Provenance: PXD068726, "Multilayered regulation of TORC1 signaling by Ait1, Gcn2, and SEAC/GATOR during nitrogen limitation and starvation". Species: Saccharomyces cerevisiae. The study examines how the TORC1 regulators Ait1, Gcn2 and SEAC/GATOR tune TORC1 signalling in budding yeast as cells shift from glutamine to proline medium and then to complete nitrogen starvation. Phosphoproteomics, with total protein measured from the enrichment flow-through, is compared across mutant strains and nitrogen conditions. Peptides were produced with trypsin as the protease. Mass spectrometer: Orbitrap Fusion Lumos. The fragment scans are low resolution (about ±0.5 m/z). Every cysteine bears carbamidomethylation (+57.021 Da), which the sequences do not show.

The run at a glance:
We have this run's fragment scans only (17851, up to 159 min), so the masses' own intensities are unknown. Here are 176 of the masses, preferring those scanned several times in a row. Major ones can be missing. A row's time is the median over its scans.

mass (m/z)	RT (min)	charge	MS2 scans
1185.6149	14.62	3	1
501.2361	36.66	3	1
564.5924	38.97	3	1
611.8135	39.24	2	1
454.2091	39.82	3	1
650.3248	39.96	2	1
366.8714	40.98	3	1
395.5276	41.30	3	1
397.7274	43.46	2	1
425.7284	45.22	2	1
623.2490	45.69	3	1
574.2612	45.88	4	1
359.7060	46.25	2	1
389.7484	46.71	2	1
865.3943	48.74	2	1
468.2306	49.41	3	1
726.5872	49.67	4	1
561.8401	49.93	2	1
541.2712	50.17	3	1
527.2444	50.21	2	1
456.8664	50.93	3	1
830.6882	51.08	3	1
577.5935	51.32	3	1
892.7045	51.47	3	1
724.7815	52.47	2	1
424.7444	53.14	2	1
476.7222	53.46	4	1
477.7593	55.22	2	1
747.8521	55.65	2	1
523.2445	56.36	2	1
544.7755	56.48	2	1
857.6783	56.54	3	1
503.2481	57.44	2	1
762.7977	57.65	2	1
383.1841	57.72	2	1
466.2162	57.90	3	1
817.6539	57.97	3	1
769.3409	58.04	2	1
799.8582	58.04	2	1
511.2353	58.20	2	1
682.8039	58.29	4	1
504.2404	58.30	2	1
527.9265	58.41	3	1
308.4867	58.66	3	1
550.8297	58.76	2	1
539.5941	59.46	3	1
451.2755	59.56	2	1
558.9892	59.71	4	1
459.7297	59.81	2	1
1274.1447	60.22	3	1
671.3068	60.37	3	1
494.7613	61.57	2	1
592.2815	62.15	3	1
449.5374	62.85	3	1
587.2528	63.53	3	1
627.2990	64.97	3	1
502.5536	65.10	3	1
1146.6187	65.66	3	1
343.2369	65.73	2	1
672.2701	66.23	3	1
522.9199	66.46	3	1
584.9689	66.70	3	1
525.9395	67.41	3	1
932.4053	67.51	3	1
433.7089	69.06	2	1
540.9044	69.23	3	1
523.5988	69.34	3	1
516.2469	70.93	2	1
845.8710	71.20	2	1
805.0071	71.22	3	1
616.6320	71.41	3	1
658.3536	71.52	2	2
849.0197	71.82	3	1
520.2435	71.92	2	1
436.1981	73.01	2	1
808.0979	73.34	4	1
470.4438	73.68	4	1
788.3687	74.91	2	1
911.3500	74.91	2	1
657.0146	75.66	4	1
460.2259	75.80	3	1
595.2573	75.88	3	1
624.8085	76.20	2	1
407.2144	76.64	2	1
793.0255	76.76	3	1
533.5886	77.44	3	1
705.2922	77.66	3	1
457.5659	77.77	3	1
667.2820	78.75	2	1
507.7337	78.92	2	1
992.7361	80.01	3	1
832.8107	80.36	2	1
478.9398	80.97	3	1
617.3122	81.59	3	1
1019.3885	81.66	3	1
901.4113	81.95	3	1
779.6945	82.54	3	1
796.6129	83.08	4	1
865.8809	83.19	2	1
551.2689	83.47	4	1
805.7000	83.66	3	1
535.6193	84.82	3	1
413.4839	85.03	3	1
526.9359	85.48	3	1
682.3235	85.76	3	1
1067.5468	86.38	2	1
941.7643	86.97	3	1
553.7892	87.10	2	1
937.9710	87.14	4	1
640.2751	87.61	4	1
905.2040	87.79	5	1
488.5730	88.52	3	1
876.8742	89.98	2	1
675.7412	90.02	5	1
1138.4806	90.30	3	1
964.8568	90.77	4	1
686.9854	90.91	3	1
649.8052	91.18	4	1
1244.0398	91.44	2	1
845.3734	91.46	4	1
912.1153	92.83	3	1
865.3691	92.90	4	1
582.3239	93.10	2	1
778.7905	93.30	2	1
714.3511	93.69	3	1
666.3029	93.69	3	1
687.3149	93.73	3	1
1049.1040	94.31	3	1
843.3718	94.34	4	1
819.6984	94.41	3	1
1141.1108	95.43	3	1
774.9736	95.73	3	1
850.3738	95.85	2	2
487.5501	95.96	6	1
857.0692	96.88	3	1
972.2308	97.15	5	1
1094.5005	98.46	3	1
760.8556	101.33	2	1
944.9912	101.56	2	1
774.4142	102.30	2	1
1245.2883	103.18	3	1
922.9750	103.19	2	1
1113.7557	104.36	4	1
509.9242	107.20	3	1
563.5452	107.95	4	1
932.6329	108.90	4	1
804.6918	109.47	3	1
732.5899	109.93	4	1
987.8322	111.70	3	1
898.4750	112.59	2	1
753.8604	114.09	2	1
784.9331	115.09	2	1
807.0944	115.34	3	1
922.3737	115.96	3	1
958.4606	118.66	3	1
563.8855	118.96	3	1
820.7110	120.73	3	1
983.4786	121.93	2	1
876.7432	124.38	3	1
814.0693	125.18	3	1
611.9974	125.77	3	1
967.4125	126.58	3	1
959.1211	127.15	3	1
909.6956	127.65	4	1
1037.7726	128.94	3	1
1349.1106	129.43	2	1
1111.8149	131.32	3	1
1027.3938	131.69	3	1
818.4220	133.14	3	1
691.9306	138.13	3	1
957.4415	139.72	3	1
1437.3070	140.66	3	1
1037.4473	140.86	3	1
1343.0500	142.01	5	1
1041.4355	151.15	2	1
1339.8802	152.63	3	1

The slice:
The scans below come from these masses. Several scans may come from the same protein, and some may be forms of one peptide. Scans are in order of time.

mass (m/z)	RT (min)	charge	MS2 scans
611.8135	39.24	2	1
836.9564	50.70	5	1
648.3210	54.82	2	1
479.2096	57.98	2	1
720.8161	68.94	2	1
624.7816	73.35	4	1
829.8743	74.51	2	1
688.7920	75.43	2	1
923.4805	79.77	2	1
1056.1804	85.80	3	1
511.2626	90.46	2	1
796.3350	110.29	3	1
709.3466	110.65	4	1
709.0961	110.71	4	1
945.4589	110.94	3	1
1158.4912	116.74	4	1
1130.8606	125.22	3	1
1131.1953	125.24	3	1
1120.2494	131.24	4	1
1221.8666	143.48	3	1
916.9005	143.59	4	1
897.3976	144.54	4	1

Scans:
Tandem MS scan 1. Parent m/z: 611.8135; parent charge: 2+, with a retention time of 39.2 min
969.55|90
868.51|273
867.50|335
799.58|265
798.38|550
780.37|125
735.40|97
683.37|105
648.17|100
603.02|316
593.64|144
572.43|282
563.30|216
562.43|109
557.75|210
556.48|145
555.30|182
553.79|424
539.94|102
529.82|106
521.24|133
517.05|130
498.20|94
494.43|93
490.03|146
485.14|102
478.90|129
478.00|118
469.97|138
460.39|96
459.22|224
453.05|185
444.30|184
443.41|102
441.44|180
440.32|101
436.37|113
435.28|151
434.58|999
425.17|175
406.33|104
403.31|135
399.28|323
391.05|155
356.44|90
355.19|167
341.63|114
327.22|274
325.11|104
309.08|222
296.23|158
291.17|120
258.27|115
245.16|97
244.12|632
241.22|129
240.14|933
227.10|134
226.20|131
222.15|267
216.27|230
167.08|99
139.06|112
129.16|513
Possible identities:
1) EKS(+79.97)PEISKPK, probability 99%
From: UBP3-associated protein BRE5 (BRE5, P53741)
Fragment ions:
ion	m/z
y1-H2O	129.16
y2-H2O	226.20
y2-NH3	227.10
b2-H2O	240.14
y2	244.12
b2	258.27
b3-H3PO4	327.22
y3-NH3	355.19
b3	425.17
y8-H3PO4++	434.58
y4	459.22
y4 isotope	460.39
y5-NH3	555.30
y5	572.43
parent-H2O++	603.02
y6-H2O	683.37
y7	798.38
y7 isotope	799.58
y8-H3PO4	867.50

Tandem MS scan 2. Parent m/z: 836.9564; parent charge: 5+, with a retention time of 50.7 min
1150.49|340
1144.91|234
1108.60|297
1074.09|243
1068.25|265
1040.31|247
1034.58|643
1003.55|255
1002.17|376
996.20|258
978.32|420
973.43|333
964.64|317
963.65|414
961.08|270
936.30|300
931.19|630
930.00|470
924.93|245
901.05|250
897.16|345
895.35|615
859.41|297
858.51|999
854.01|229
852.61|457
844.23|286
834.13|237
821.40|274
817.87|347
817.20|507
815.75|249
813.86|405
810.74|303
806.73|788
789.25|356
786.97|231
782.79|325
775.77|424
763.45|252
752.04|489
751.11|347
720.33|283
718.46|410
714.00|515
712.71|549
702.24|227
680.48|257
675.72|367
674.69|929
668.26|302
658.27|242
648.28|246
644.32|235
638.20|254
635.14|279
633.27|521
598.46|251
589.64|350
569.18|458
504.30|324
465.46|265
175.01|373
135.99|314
Possible identities:
1) SSVSHHQTTNDTSQHSDDDS(+79.97)NDRRENDSNISETVER via the M+1 peak, probability 45%
2) SSVSHHQTTNDTSQHS(+79.97)DDDSNDRRENDSNISETVER via the M+1 peak, probability 10%
3) SSVSHHQTTNDTSQHSDDDSNDRRENDS(+79.97)NISETVER via the M+1 peak, probability 10%
4) SSVSHHQTTNDTS(+79.97)QHSDDDSNDRRENDSNISETVER via the M+1 peak, probability 5%
Localization is not certain.
From: ADP-ribosylation factor guanine nucleotide-exchange factor SEC7 (SEC7, P11075), if the peptide is right
Fragment ions, assuming the first:
ion	m/z
y1 or b2	175.01
y4	504.30
y5	633.27
b6	635.14
b12++	648.28
y6-H2O	702.24
y6	720.33
b7	763.45
parent-H3PO4^5	817.20
y25+++	996.20
y9	1034.58
b19++	1040.31
y18++	1108.60

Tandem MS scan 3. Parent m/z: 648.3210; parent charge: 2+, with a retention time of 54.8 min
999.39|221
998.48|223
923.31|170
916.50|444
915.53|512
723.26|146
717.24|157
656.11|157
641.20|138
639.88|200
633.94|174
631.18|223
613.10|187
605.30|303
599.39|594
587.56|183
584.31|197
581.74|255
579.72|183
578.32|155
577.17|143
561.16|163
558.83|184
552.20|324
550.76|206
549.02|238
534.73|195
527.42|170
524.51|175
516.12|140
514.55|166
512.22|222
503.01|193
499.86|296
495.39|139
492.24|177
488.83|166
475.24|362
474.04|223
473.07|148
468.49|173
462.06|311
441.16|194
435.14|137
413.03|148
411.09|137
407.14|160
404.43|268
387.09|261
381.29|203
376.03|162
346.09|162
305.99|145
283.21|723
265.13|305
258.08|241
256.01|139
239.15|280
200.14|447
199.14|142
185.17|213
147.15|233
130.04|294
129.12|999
Possible identities:
1) KAT(+79.97)PTELAQEK, probability 99%
From: ADP-ribosylation factor guanine nucleotide-exchange factor SEC7 (SEC7, P11075)
Fragment ions:
ion	m/z
y1-H2O	129.12
y1	147.15
b2	200.14
b3-H3PO4	283.21
b3	381.29
b9-H3PO4++	462.06
y4	475.24
y9++	549.02
y10++	584.31
parent-H3PO4++	599.39
y8	915.53
y9-H3PO4	998.48

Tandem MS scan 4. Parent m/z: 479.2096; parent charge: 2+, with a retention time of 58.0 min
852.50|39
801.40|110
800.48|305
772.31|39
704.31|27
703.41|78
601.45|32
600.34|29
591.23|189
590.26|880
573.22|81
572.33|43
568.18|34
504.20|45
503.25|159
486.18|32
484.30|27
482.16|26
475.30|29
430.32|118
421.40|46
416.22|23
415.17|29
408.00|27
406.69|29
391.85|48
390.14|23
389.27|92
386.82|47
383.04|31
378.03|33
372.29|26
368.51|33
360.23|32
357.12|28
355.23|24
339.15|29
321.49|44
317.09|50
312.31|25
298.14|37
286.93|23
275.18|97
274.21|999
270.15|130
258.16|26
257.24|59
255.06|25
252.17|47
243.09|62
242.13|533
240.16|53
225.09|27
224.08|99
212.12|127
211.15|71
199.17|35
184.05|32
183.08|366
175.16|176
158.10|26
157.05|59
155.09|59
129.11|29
Possible identities:
1) SS(+79.97)LSNDVR, probability 80%
2) S(+79.97)SLSNDVR, probability 20%
Localization is not certain.
From: ADP-ribosylation factor guanine nucleotide-exchange factor SEC7 (SEC7, P11075)
Fragment ions, assuming the first:
ion	m/z
b2-H3PO4	157.05
y1	175.16
b2	255.06
y2-NH3	257.24
b3-H3PO4	270.15
y2	274.21
b4-H3PO4	357.12
y3-NH3	372.29
y3	389.27
y3 isotope	390.14
parent-H3PO4++	430.32
y4	503.25
y4 isotope	504.20
y5-H2O	572.33
y5-NH3	573.22
y5	590.26
y5 isotope	591.23
y6	703.41
y6 isotope	704.31

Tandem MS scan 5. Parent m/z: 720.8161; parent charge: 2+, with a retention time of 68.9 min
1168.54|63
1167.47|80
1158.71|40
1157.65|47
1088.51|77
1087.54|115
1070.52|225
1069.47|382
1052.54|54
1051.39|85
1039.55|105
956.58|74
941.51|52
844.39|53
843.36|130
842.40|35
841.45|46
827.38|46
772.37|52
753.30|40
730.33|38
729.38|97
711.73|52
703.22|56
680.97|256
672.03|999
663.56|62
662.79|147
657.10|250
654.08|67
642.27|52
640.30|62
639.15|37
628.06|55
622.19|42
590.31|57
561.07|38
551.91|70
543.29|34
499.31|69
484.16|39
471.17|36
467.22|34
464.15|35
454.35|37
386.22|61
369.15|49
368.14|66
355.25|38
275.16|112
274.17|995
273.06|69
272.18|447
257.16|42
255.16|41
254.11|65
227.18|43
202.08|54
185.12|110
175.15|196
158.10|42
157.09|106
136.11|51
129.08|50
Possible identities:
1) (-17.03)-QESRS(+79.97)SLSNDVR, probability 50%
2) (-17.03)-QESRSS(+79.97)LSNDVR, probability 45%
Localization is not certain.
From: ADP-ribosylation factor guanine nucleotide-exchange factor SEC7 (SEC7, P11075)
Fragment ions, assuming the first:
ion	m/z
y1-H2O	157.09
y1	175.15
y2-NH3	257.16
y2	274.17
b4-NH3	467.22
b4	484.16
y5	590.31
b6-H3PO4	640.30
parent-H3PO4++	672.03
b7-H3PO4	753.30
y7-H2O	772.37
b10-H3PO4	1069.47
b10-H3PO4 isotope	1070.52
b10	1167.47

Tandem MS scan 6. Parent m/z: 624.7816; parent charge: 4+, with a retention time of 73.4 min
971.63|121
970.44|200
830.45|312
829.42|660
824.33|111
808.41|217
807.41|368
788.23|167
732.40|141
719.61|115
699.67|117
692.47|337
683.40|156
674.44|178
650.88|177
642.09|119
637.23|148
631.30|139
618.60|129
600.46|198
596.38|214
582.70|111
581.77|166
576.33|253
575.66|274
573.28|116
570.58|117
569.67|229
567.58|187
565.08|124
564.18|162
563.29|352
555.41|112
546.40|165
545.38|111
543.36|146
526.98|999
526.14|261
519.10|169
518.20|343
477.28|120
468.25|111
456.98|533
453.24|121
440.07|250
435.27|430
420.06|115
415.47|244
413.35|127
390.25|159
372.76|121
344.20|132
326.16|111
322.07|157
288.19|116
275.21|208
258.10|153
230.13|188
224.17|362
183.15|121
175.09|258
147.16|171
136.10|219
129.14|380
Possible identities:
1) GGQTKS(+79.97)DTDKYHQYDEQFIR, probability 45%
2) GGQTKSDT(+79.97)DKYHQYDEQFIR, probability 25%
3) GGQT(+79.97)KSDTDKYHQYDEQFIR, probability 20%
4) GGQTKSDTDKY(+79.97)HQYDEQFIR, probability 5%
Localization is not certain.
From: tRNA threonylcarbamoyladenosine dehydratase 2 (TCD2, P36101)
Fragment ions, assuming the first:
ion	m/z
Y immonium	136.10
y1	175.09
y2	288.19
b4-H2O	326.16
b4	344.20
y3	435.27
y4	563.29
y4 isotope	564.18
parent-H3PO4++++	600.46
b11++	631.30
b12-H3PO4++	650.88
y5	692.47
y10++ or b12++	699.67
y6	807.41
y6 isotope	808.41
y7	970.44
y7 isotope	971.63

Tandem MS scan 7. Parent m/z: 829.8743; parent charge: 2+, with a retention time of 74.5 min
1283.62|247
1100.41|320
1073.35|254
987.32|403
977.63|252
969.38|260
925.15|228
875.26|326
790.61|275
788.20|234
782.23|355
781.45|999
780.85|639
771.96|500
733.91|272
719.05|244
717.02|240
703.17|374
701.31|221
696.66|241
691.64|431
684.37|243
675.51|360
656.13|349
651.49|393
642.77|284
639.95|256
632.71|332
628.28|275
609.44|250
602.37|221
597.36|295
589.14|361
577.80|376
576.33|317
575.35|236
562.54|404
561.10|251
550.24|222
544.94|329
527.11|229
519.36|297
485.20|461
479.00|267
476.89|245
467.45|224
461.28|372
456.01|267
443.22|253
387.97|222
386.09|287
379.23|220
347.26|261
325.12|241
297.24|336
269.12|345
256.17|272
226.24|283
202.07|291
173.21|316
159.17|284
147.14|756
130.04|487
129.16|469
Possible identities:
1) ERDGST(+79.97)EETLNSLK, probability 60%
2) ERDGS(+79.97)TEETLNSLK, probability 25%
3) ERDGSTEET(+79.97)LNSLK, probability 10%
Localization is not certain.
From: GLC7-interacting protein 2 (GIP2, P40036)
Fragment ions, assuming the first:
ion	m/z
y1-H2O	129.16
y1	147.14
b2-NH3	269.12
y3	347.26
b7-H3PO4++	379.23
y4-H2O	443.22
y4	461.28
y8++	467.45
b5-H2O	527.11
b6-H3PO4	628.28
b12-H3PO4++	651.49
y6	675.51
parent-H3PO4++	780.85
b9-H3PO4	987.32
b10-H3PO4	1100.41

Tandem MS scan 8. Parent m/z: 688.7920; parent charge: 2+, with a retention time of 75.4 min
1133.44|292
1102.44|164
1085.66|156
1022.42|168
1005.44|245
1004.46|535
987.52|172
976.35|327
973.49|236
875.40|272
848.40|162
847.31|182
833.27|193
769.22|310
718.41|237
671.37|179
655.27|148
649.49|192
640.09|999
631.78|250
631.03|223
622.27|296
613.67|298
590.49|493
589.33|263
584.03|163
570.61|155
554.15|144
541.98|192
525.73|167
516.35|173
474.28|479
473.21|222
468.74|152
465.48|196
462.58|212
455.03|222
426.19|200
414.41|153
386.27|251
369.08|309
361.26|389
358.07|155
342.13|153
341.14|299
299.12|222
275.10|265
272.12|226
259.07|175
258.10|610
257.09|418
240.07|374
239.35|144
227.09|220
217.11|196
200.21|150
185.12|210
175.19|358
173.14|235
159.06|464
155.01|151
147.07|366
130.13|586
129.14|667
Possible identities:
1) RDS(+79.97)NSFWEQK, probability 75%
2) RDSNS(+79.97)FWEQK, probability 25%
Localization is not certain.
From: Repressor of RNA polymerase III transcription MAF1 (MAF1, P41910)
Fragment ions, assuming the first:
ion	m/z
a1 or y1-H2O	129.14
y1	147.07
W immonium	159.06
y2-H2O	257.09
b2	272.12
y2	275.10
b3-H3PO4	341.14
y5++	369.08
b4-H3PO4	455.03
y4	590.49
b5-H2O	622.27
b6-H2O	769.22
b7-H3PO4	875.40
b7	973.49
b8-H3PO4	1004.46
b8-H3PO4 isotope	1005.44
b8	1102.44

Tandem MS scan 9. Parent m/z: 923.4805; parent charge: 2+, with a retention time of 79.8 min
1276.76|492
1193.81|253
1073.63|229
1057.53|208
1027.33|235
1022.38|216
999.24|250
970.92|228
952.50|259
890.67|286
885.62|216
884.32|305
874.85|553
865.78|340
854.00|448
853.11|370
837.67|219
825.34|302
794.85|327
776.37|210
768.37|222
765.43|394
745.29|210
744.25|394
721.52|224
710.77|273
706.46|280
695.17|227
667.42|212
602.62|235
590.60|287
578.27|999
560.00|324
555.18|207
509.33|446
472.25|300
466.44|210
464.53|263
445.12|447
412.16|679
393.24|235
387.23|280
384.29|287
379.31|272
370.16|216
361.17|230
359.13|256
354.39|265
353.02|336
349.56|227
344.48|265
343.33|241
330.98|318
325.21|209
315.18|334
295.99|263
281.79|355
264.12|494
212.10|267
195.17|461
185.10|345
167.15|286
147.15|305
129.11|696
Possible identities:
1) IKTEPVQSSSLPS(+79.97)PPAK, probability 95%
From: DNA topoisomerase 1 (TOP1, P04786)
Fragment ions:
ion	m/z
y1-H2O	129.11
y1	147.15
y3 or a3	315.18
b3-H2O	325.21
b3	343.33
y4	412.16
b4	472.25
y6-H3PO4	578.27
y12-H3PO4++	590.60
a7	768.37
parent-H3PO4++	874.85
y10-H3PO4 or b9-H2O	952.50
b10	1057.53
y13-H3PO4	1276.76

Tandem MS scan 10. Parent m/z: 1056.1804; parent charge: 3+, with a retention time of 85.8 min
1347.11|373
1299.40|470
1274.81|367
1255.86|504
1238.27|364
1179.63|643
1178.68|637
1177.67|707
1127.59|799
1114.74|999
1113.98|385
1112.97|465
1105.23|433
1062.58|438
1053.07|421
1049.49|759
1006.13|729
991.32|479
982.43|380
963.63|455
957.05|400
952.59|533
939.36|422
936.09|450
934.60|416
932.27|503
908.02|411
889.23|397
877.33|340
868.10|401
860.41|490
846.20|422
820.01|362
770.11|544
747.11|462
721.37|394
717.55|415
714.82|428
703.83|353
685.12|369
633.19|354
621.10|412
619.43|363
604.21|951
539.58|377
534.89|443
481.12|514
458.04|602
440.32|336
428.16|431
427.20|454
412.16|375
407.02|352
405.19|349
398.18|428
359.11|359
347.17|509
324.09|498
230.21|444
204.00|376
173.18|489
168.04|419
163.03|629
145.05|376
Possible identities:
1) GDGEIS(+79.97)SNVETASSVNPSVKPQNAIKEEAK via the M+1 peak, probability 55%
2) GDGEISS(+79.97)NVETASSVNPSVKPQNAIKEEAK via the M+1 peak, probability 35%
Localization is not certain.
From: ADP-ribosylation factor guanine nucleotide-exchange factor SEC7 (SEC7, P11075)
Fragment ions, assuming the first:
ion	m/z
a2	145.05
b2	173.18
b3	230.21
y3	347.17
b4	359.11
y5	604.21
y6	717.55
b9	939.36
y18++	963.63
y20++	1049.49
y10	1127.59
y11	1255.86

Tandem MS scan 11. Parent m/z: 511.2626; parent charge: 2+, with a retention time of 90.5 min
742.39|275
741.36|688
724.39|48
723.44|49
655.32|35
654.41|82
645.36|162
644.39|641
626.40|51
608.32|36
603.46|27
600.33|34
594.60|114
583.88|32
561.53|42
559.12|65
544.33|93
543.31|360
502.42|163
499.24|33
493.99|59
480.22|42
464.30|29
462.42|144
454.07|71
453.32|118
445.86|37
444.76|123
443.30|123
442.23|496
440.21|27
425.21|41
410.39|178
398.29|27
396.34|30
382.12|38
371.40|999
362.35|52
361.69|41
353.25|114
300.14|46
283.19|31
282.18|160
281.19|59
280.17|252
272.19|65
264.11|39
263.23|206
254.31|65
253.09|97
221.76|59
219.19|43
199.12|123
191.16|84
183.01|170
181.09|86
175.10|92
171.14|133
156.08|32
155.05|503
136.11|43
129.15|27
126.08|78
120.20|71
Possible identities:
1) S(+79.97)LPTTPGIR, probability 99%
From: GLC7-interacting protein 2 (GIP2, P40036)
Fragment ions:
ion	m/z
y1	175.10
b2-H3PO4	183.01
a2	253.09
y5++	272.19
b3-H3PO4	280.17
y7++	371.40
y4-NH3	425.21
y4	442.23
y4 isotope	443.30
parent-H3PO4++	462.42
parent-H2O++	502.42
y5	543.31
y5 isotope	544.33
y6-H2O	626.40
y6	644.39
y6 isotope	645.36
y7-H2O	723.44
y7	741.36
y7 isotope	742.39

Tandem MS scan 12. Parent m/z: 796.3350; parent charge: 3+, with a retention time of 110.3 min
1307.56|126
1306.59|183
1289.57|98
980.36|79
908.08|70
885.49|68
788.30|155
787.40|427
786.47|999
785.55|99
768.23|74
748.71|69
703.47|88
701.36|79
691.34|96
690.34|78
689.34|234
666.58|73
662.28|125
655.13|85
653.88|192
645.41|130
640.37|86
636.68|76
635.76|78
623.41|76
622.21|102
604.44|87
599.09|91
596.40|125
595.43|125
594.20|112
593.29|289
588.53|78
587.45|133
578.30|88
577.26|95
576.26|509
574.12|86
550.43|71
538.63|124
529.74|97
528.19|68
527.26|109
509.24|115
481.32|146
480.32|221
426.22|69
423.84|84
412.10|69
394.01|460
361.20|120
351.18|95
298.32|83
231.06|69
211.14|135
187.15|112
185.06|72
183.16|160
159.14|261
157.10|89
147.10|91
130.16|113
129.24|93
Possible identities:
1) VNHELS(+79.97)S(+79.97)DDDDDVPLSQTLK, probability 99%
From: DNA topoisomerase 1 (TOP1, P04786)
Fragment ions:
ion	m/z
y1	147.10
b3	351.18
y3	361.20
y7++	394.01
b4	480.32
y5	576.26
y5 isotope	577.26
b5	593.29
b5 isotope	594.20
b11-H3PO4++	645.41
b6-H3PO4	662.28
y6	689.34
y6 isotope	690.34
y7	786.47
y7 isotope	787.40
y8	885.49

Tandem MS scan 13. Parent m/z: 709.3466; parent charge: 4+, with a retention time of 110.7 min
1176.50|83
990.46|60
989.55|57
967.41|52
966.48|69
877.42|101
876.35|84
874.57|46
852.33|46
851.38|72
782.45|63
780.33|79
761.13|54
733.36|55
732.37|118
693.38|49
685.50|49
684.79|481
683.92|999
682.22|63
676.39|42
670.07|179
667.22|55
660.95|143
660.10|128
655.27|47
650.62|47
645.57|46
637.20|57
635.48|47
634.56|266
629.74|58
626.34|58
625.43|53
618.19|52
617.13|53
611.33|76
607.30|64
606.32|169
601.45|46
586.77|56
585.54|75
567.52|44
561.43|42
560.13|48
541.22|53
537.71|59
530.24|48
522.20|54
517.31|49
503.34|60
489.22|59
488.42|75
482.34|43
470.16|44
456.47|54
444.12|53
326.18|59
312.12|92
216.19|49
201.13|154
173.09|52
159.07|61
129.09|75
Possible identities:
1) FNTY(+79.97)RRSFDVPPPPIDASSPFSQK via the M+1 peak, probability 70%
2) FNTYRRS(+79.97)FDVPPPPIDASSPFSQK via the M+1 peak, probability 15%
3) FNT(+79.97)YRRSFDVPPPPIDASSPFSQK via the M+1 peak, probability 10%
Localization is not certain.
From: Phosphoglycerate mutase 1 (GPM1, P00950)
Fragment ions, assuming the first:
ion	m/z
y1-H2O	129.09
y5	606.32
y5 isotope	607.30
b9++	634.56
b10++	683.92
y6	693.38
b11++	732.37
y7	780.33
y8	851.38
y8 isotope	852.33
y9	966.48
y9 isotope	967.41
y11	1176.50

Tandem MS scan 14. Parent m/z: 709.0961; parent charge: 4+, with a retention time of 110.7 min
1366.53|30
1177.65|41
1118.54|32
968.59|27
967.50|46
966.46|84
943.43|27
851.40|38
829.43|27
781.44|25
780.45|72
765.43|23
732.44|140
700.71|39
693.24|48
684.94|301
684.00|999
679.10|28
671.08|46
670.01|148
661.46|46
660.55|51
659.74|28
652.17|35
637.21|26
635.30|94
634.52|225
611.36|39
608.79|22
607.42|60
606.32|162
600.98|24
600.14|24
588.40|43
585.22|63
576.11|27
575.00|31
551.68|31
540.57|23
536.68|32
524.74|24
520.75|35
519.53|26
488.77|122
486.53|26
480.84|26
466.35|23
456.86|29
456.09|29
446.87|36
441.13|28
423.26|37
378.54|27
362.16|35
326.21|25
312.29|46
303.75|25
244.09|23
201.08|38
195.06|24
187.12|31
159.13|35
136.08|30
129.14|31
Possible identities:
1) FNTYRRS(+79.97)FDVPPPPIDASSPFSQK, probability 50%
2) FNT(+79.97)YRRSFDVPPPPIDASSPFSQK, probability 30%
3) FNTY(+79.97)RRSFDVPPPPIDASSPFSQK, probability 20%
Localization is not certain.
From: Phosphoglycerate mutase 1 (GPM1, P00950)
Fragment ions, assuming the first:
ion	m/z
y1-H2O	129.14
Y immonium	136.08
b2-H2O	244.09
y3	362.16
b9-H3PO4++	585.22
y5-H2O	588.40
y5	606.32
y5 isotope	607.42
b9++	634.52
y8	851.40
b16-H3PO4++	943.43
y9	966.46
y9 isotope	967.50
b10	1366.53

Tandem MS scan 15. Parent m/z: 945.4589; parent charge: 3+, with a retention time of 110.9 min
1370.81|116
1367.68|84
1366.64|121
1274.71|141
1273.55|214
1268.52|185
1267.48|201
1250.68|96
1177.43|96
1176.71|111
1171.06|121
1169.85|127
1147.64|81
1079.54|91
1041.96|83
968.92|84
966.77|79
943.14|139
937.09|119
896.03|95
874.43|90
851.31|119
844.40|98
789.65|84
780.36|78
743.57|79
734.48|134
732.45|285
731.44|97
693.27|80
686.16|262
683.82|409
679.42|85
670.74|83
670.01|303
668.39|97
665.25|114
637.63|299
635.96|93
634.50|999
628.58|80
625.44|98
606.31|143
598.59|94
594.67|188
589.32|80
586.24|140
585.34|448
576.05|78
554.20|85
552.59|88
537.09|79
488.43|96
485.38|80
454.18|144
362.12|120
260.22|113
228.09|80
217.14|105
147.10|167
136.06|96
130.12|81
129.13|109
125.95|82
Possible identities:
1) FNTYRRS(+79.97)FDVPPPPIDASSPFSQK via the M+1 peak, probability 75%
2) FNT(+79.97)YRRSFDVPPPPIDASSPFSQK via the M+1 peak, probability 20%
Localization is not certain.
From: Phosphoglycerate mutase 1 (GPM1, P00950)
Fragment ions, assuming the first:
ion	m/z
Y immonium	136.06
y1	147.10
y3	362.12
b7-H3PO4++	454.18
b9-H3PO4++	585.34
y5-NH3	589.32
y5	606.31
b9++	634.50
y12++	637.63
b5-NH3	665.25
b10++ or b11-H3PO4++	683.82
y13++	686.16
y6	693.27
y14++	734.48
b19+++	743.57
y8	851.31
b16-H3PO4++	943.14
y10	1079.54
y11	1176.71
b9	1267.48
y12	1273.55
y12 isotope	1274.71
b10	1366.64
b10 isotope	1367.68
y13	1370.81

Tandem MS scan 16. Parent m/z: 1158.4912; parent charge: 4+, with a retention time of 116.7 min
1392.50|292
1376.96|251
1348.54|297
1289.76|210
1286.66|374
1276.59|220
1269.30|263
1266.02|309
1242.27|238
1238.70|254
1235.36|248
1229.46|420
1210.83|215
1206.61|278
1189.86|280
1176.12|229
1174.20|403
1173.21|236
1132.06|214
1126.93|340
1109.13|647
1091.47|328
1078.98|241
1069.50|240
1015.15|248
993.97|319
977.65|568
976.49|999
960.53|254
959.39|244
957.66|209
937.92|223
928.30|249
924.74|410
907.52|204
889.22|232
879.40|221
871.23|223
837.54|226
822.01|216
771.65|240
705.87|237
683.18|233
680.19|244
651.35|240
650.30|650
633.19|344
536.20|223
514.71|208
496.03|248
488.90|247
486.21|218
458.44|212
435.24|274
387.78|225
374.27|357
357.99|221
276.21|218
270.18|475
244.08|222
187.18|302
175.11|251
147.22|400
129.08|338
Possible identities:
1) SSIM(+15.99)TS(+79.97)NDDFKPTYEDEESRSLSS(+79.97)QNIDADDPTQFENLK via the M+1 peak, probability 10%
2) SSIM(+15.99)TS(+79.97)NDDFKPTYEDEESRSLS(+79.97)SQNIDADDPTQFENLK via the M+1 peak, probability 10%
3) SSIM(+15.99)TSNDDFKPT(+79.97)YEDEESRSLSS(+79.97)QNIDADDPTQFENLK via the M+1 peak, probability 5%
4) SSIM(+15.99)TSNDDFKPT(+79.97)YEDEESRSLS(+79.97)SQNIDADDPTQFENLK via the M+1 peak, probability 5%
Localization is not certain.
From: ADP-ribosylation factor guanine nucleotide-exchange factor SEC7 (SEC7, P11075), if the peptide is right
Fragment ions, assuming the first:
ion	m/z
y1-H2O	129.08
y1	147.22
b2	175.11
b3-H2O	270.18
y3	374.27
b4	435.24
y4-NH3	486.21
y8++	488.90
b5	536.20
y5	650.30
y5 isotope	651.35
y7	879.40
y8-NH3	959.39
y8	976.49
y8 isotope	977.65
y9	1091.47
y21-H3PO4++	1174.20
y10	1206.61
y22-H3PO4++	1238.70
b22-H3PO4++	1266.02
y12	1392.50

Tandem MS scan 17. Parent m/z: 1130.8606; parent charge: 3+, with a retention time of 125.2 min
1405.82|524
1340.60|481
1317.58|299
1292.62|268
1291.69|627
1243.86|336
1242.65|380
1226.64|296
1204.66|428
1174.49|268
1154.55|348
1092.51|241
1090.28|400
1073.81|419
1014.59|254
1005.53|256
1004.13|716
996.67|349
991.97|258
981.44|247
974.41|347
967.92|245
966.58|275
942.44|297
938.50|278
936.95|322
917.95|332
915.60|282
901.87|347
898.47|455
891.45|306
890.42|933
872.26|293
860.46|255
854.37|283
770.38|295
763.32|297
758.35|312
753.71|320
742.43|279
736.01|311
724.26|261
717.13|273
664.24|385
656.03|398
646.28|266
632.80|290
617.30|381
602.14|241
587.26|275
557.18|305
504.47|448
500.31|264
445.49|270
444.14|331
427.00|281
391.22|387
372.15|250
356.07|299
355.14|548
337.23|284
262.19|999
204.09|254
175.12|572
Possible identities:
1) AASDQNKS(+79.97)TDELPSSTAMANSNSITTALLESR, probability 45%
2) AASDQNKST(+79.97)DELPSSTAMANSNSITTALLESR, probability 30%
3) AAS(+79.97)DQNKSTDELPSSTAMANSNSITTALLESR, probability 10%
Localization is not certain.
From: Protein PDC2 (PDC2, P32896)
Fragment ions, assuming the first:
ion	m/z
y1	175.12
y2	262.19
y3	391.22
y4	504.47
b6	587.26
y5	617.30
y12++	646.28
a8	854.37
y8 or y17++	890.42
y11	1204.66
y12	1291.69
y12 isotope	1292.62
b12	1340.60
y13	1405.82

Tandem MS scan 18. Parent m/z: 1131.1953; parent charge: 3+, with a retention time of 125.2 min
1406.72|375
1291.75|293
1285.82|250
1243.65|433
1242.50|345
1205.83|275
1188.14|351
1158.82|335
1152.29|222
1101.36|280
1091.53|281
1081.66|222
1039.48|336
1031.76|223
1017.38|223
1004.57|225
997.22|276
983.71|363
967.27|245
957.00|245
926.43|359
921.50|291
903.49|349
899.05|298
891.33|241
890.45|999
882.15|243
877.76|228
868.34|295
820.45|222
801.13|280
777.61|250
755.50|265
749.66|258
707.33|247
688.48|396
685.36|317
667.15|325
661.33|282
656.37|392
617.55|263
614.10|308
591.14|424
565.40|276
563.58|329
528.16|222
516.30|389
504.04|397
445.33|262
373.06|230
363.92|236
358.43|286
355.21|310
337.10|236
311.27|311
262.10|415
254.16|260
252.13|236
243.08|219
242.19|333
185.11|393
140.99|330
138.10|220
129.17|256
Possible identities:
1) AAS(+79.97)DQNKSTDELPSSTAMANSNSITTALLESR via the M+1 peak, probability 45%
2) AASDQNKS(+79.97)TDELPSSTAMANSNSITTALLESR via the M+1 peak, probability 20%
3) AASDQNKST(+79.97)DELPSSTAMANSNSITTALLESR via the M+1 peak, probability 10%
Localization is not certain.
From: Protein PDC2 (PDC2, P32896), if the peptide is right
Fragment ions, assuming the first:
ion	m/z
y2	262.10
y3-H2O	373.06
y4	504.04
b11-H3PO4++	565.40
b11++	614.10
y5	617.55
b6	667.15
y6	688.48
b8	882.15
y8	890.45
y8 isotope	891.33
y12	1291.75

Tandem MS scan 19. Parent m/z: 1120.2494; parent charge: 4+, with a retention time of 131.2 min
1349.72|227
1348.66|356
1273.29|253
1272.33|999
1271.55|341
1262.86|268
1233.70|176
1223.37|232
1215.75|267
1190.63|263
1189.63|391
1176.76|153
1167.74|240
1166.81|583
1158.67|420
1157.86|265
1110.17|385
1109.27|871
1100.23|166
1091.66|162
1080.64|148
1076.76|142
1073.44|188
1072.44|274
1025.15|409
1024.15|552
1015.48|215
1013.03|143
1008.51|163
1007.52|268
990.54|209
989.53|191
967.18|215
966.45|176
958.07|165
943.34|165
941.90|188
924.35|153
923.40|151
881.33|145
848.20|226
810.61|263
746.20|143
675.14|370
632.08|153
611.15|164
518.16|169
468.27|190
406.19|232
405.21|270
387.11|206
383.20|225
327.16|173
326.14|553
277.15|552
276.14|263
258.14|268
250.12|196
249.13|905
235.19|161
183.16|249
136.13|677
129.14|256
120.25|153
Possible identities:
1) YLEENDKDLLDFAGTNPLDGIDS(+79.97)QDEGEDAERNSNIEEK, probability 95%
From: Nucleolar complex protein 2 (NOC2, P39744)
Fragment ions:
ion	m/z
y1-H2O	129.14
Y immonium	136.13
a2	249.13
y2-H2O	258.14
y2	276.14
b2	277.15
y3	405.21
y4	518.16
b11++	675.14
y14++ or y21+++	810.61
y17-H3PO4++	966.45
y8	989.53
b8	1007.52
b8 isotope	1008.51
y17++	1015.48
y18-H3PO4++	1024.15
y19-H3PO4++	1080.64
y20-H3PO4++	1109.27
y20++ or y31+++	1157.86
y10	1189.63
y10 isotope	1190.63
b10	1233.70
y22++	1272.33
b11	1348.66
b11 isotope	1349.72

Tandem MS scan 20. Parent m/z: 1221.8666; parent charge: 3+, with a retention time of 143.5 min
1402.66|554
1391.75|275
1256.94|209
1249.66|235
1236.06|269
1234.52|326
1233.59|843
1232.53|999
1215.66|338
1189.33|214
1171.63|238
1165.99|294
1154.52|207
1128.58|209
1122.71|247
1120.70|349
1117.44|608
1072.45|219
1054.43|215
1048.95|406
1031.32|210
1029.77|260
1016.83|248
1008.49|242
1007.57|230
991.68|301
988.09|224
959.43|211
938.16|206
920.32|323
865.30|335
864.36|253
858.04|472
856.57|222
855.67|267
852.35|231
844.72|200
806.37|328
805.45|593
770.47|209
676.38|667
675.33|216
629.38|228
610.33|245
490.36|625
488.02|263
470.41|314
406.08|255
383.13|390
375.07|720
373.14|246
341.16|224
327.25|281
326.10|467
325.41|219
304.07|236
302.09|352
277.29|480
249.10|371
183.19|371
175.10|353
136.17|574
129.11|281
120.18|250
Compared with scan 19, the neutral mass is about 814.39 Da lighter. Recurring here: that scan's b2 and b8. Moved by the same mass: scan 19's y8 to 175.10 (y1 here), y10 to 375.07 (y3 here).
Possible identities:
1) YLEENDKDLLDFAGTNPLDGIDS(+79.97)QDEGEDAER, probability 99%
From: Nucleolar complex protein 2 (NOC2, P39744)
Fragment ions:
ion	m/z
F immonium	120.18
Y immonium	136.17
y1	175.10
a2	249.10
b2	277.29
y2	304.07
b5++	325.41
y3	375.07
y4	490.36
y6	676.38
y7	805.45
y7 isotope	806.37
y8 or b16++	920.32
b8	1007.57
y10-H3PO4	1117.44
b9	1120.70
parent-H3PO4+++	1189.33
y10 or b10-H2O	1215.66
y11-H3PO4	1232.53
y13-H3PO4	1402.66

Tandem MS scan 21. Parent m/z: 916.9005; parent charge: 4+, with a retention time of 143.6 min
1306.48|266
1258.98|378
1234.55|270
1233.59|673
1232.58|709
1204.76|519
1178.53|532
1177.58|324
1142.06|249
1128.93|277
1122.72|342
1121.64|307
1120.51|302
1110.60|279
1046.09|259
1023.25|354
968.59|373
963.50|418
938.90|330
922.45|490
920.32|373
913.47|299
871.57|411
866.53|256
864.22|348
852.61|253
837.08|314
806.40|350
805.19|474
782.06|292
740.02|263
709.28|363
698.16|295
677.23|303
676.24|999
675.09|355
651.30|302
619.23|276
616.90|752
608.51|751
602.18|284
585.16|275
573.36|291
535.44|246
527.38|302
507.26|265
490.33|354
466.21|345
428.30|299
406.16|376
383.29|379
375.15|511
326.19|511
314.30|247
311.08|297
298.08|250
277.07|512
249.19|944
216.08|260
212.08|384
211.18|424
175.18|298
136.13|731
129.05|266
Possible identities:
1) YLEENDKDLLDFAGTNPLDGIDS(+79.97)QDEGEDAER via the M+1 peak, probability 90%
From: Nucleolar complex protein 2 (NOC2, P39744)
Fragment ions:
ion	m/z
Y immonium	136.13
y1	175.18
a2	249.19
b2	277.07
y3	375.15
b3	406.16
y4	490.33
a4	507.26
y5-NH3	602.18
y5	619.23
y6	676.24
y6 isotope	677.23
y7	805.19
y16++	913.47
y8	920.32
b17++	968.59
b9	1120.51

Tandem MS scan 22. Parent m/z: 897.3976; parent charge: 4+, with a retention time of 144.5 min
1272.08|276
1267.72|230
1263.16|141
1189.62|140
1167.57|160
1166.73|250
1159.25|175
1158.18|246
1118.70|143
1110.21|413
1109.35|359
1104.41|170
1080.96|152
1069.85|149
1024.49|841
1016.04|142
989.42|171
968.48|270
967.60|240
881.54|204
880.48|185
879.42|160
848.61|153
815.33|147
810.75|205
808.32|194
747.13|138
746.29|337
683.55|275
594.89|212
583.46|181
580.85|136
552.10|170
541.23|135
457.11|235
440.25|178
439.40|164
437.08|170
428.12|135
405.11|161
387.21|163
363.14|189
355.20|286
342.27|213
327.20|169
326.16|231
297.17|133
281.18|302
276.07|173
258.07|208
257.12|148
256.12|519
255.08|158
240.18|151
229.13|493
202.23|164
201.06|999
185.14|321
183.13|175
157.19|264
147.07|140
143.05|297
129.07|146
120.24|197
Against scan 19, the neutral mass is about 891.41 Da lighter. The peaks in common include that scan's y2, y3, y8, y10 and y22++. Moved by the same mass: that scan's b10 to 342.27 (b3 here), b11 to 457.11 (b4 here).
Possible identities:
1) DLLDFAGTNPLDGIDS(+79.97)QDEGEDAERNSNIEEK, probability 95%
From: Nucleolar complex protein 2 (NOC2, P39744)
Fragment ions:
ion	m/z
F immonium	120.24
y1-H2O	129.07
y1	147.07
a2	201.06
b2	229.13
y2-H2O	258.07
y2	276.07
b3	342.27
y3-H2O	387.21
y3	405.11
b4	457.11
y13++	746.29
b8-H2O or y7-H2O	815.33
y22+++	848.61
y8	989.42
y20-H3PO4++	1109.35
y9	1118.70
y20++ or y31+++	1158.18
y21-H3PO4++	1166.73
y10	1189.62
y22++	1272.08

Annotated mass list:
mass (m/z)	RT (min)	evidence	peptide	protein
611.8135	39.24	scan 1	EKS(+79.97)PEISKPK	BRE5
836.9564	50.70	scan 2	SSVSHHQTTNDTSQHSDDDS(+79.97)NDRRENDSNISETVER via the M+1 peak (only a guess)	SEC7, if the peptide is right
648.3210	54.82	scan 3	KAT(+79.97)PTELAQEK	SEC7
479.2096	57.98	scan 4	SS(+79.97)LSNDVR (site uncertain)	SEC7
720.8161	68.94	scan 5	(-17.03)-QESRS(+79.97)SLSNDVR (site uncertain)	SEC7
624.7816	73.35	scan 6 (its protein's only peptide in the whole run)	GGQTKS(+79.97)DTDKYHQYDEQFIR (site uncertain)	TCD2 (rests on one peptide)
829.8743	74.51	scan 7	ERDGST(+79.97)EETLNSLK (site uncertain)	GIP2
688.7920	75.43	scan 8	RDS(+79.97)NSFWEQK (site uncertain)	MAF1
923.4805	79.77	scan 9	IKTEPVQSSSLPS(+79.97)PPAK	TOP1
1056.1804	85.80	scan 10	GDGEIS(+79.97)SNVETASSVNPSVKPQNAIKEEAK via the M+1 peak (site uncertain)	SEC7
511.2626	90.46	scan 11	S(+79.97)LPTTPGIR	GIP2
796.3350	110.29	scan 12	VNHELS(+79.97)S(+79.97)DDDDDVPLSQTLK	TOP1
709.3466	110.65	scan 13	FNTY(+79.97)RRSFDVPPPPIDASSPFSQK via the M+1 peak (site uncertain)	GPM1
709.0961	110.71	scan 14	FNTYRRS(+79.97)FDVPPPPIDASSPFSQK (site uncertain)	GPM1
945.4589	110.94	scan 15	FNTYRRS(+79.97)FDVPPPPIDASSPFSQK via the M+1 peak (site uncertain)	GPM1
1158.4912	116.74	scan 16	SSIM(+15.99)TS(+79.97)NDDFKPTYEDEESRSLSS(+79.97)QNIDADDPTQFENLK via the M+1 peak (only a guess)	SEC7, if the peptide is right
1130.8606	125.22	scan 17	AASDQNKS(+79.97)TDELPSSTAMANSNSITTALLESR (site uncertain)	PDC2
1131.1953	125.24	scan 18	AAS(+79.97)DQNKSTDELPSSTAMANSNSITTALLESR via the M+1 peak (only a guess)	PDC2, if the peptide is right
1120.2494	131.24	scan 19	YLEENDKDLLDFAGTNPLDGIDS(+79.97)QDEGEDAERNSNIEEK	NOC2
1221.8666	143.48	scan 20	YLEENDKDLLDFAGTNPLDGIDS(+79.97)QDEGEDAER	NOC2
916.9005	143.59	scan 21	YLEENDKDLLDFAGTNPLDGIDS(+79.97)QDEGEDAER via the M+1 peak	NOC2
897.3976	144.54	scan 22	DLLDFAGTNPLDGIDS(+79.97)QDEGEDAERNSNIEEK	NOC2

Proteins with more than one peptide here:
- Scans 3, 4, 5 and 10: 4 peptides of ADP-ribosylation factor guanine nucleotide-exchange factor SEC7 (SEC7, P11075). These scans cover residues 13-42, 775-786 and 1238-1248 of its 2009 residues. Scans 2 and 16 may belong here too.
- Scans 7 and 11: 2 peptides of GLC7-interacting protein 2 (GIP2, P40036). These scans cover residues 47-60 and 194-202 of its 548 residues.
- Scans 9 and 12: 2 peptides of DNA topoisomerase 1 (TOP1, P04786). These scans cover residues 9-28 and 64-80 of its 769 residues.
- Scans 19, 20, 21 and 22: 3 peptides of Nucleolar complex protein 2 (NOC2, P39744). These scans cover residues 127-165 of its 710 residues.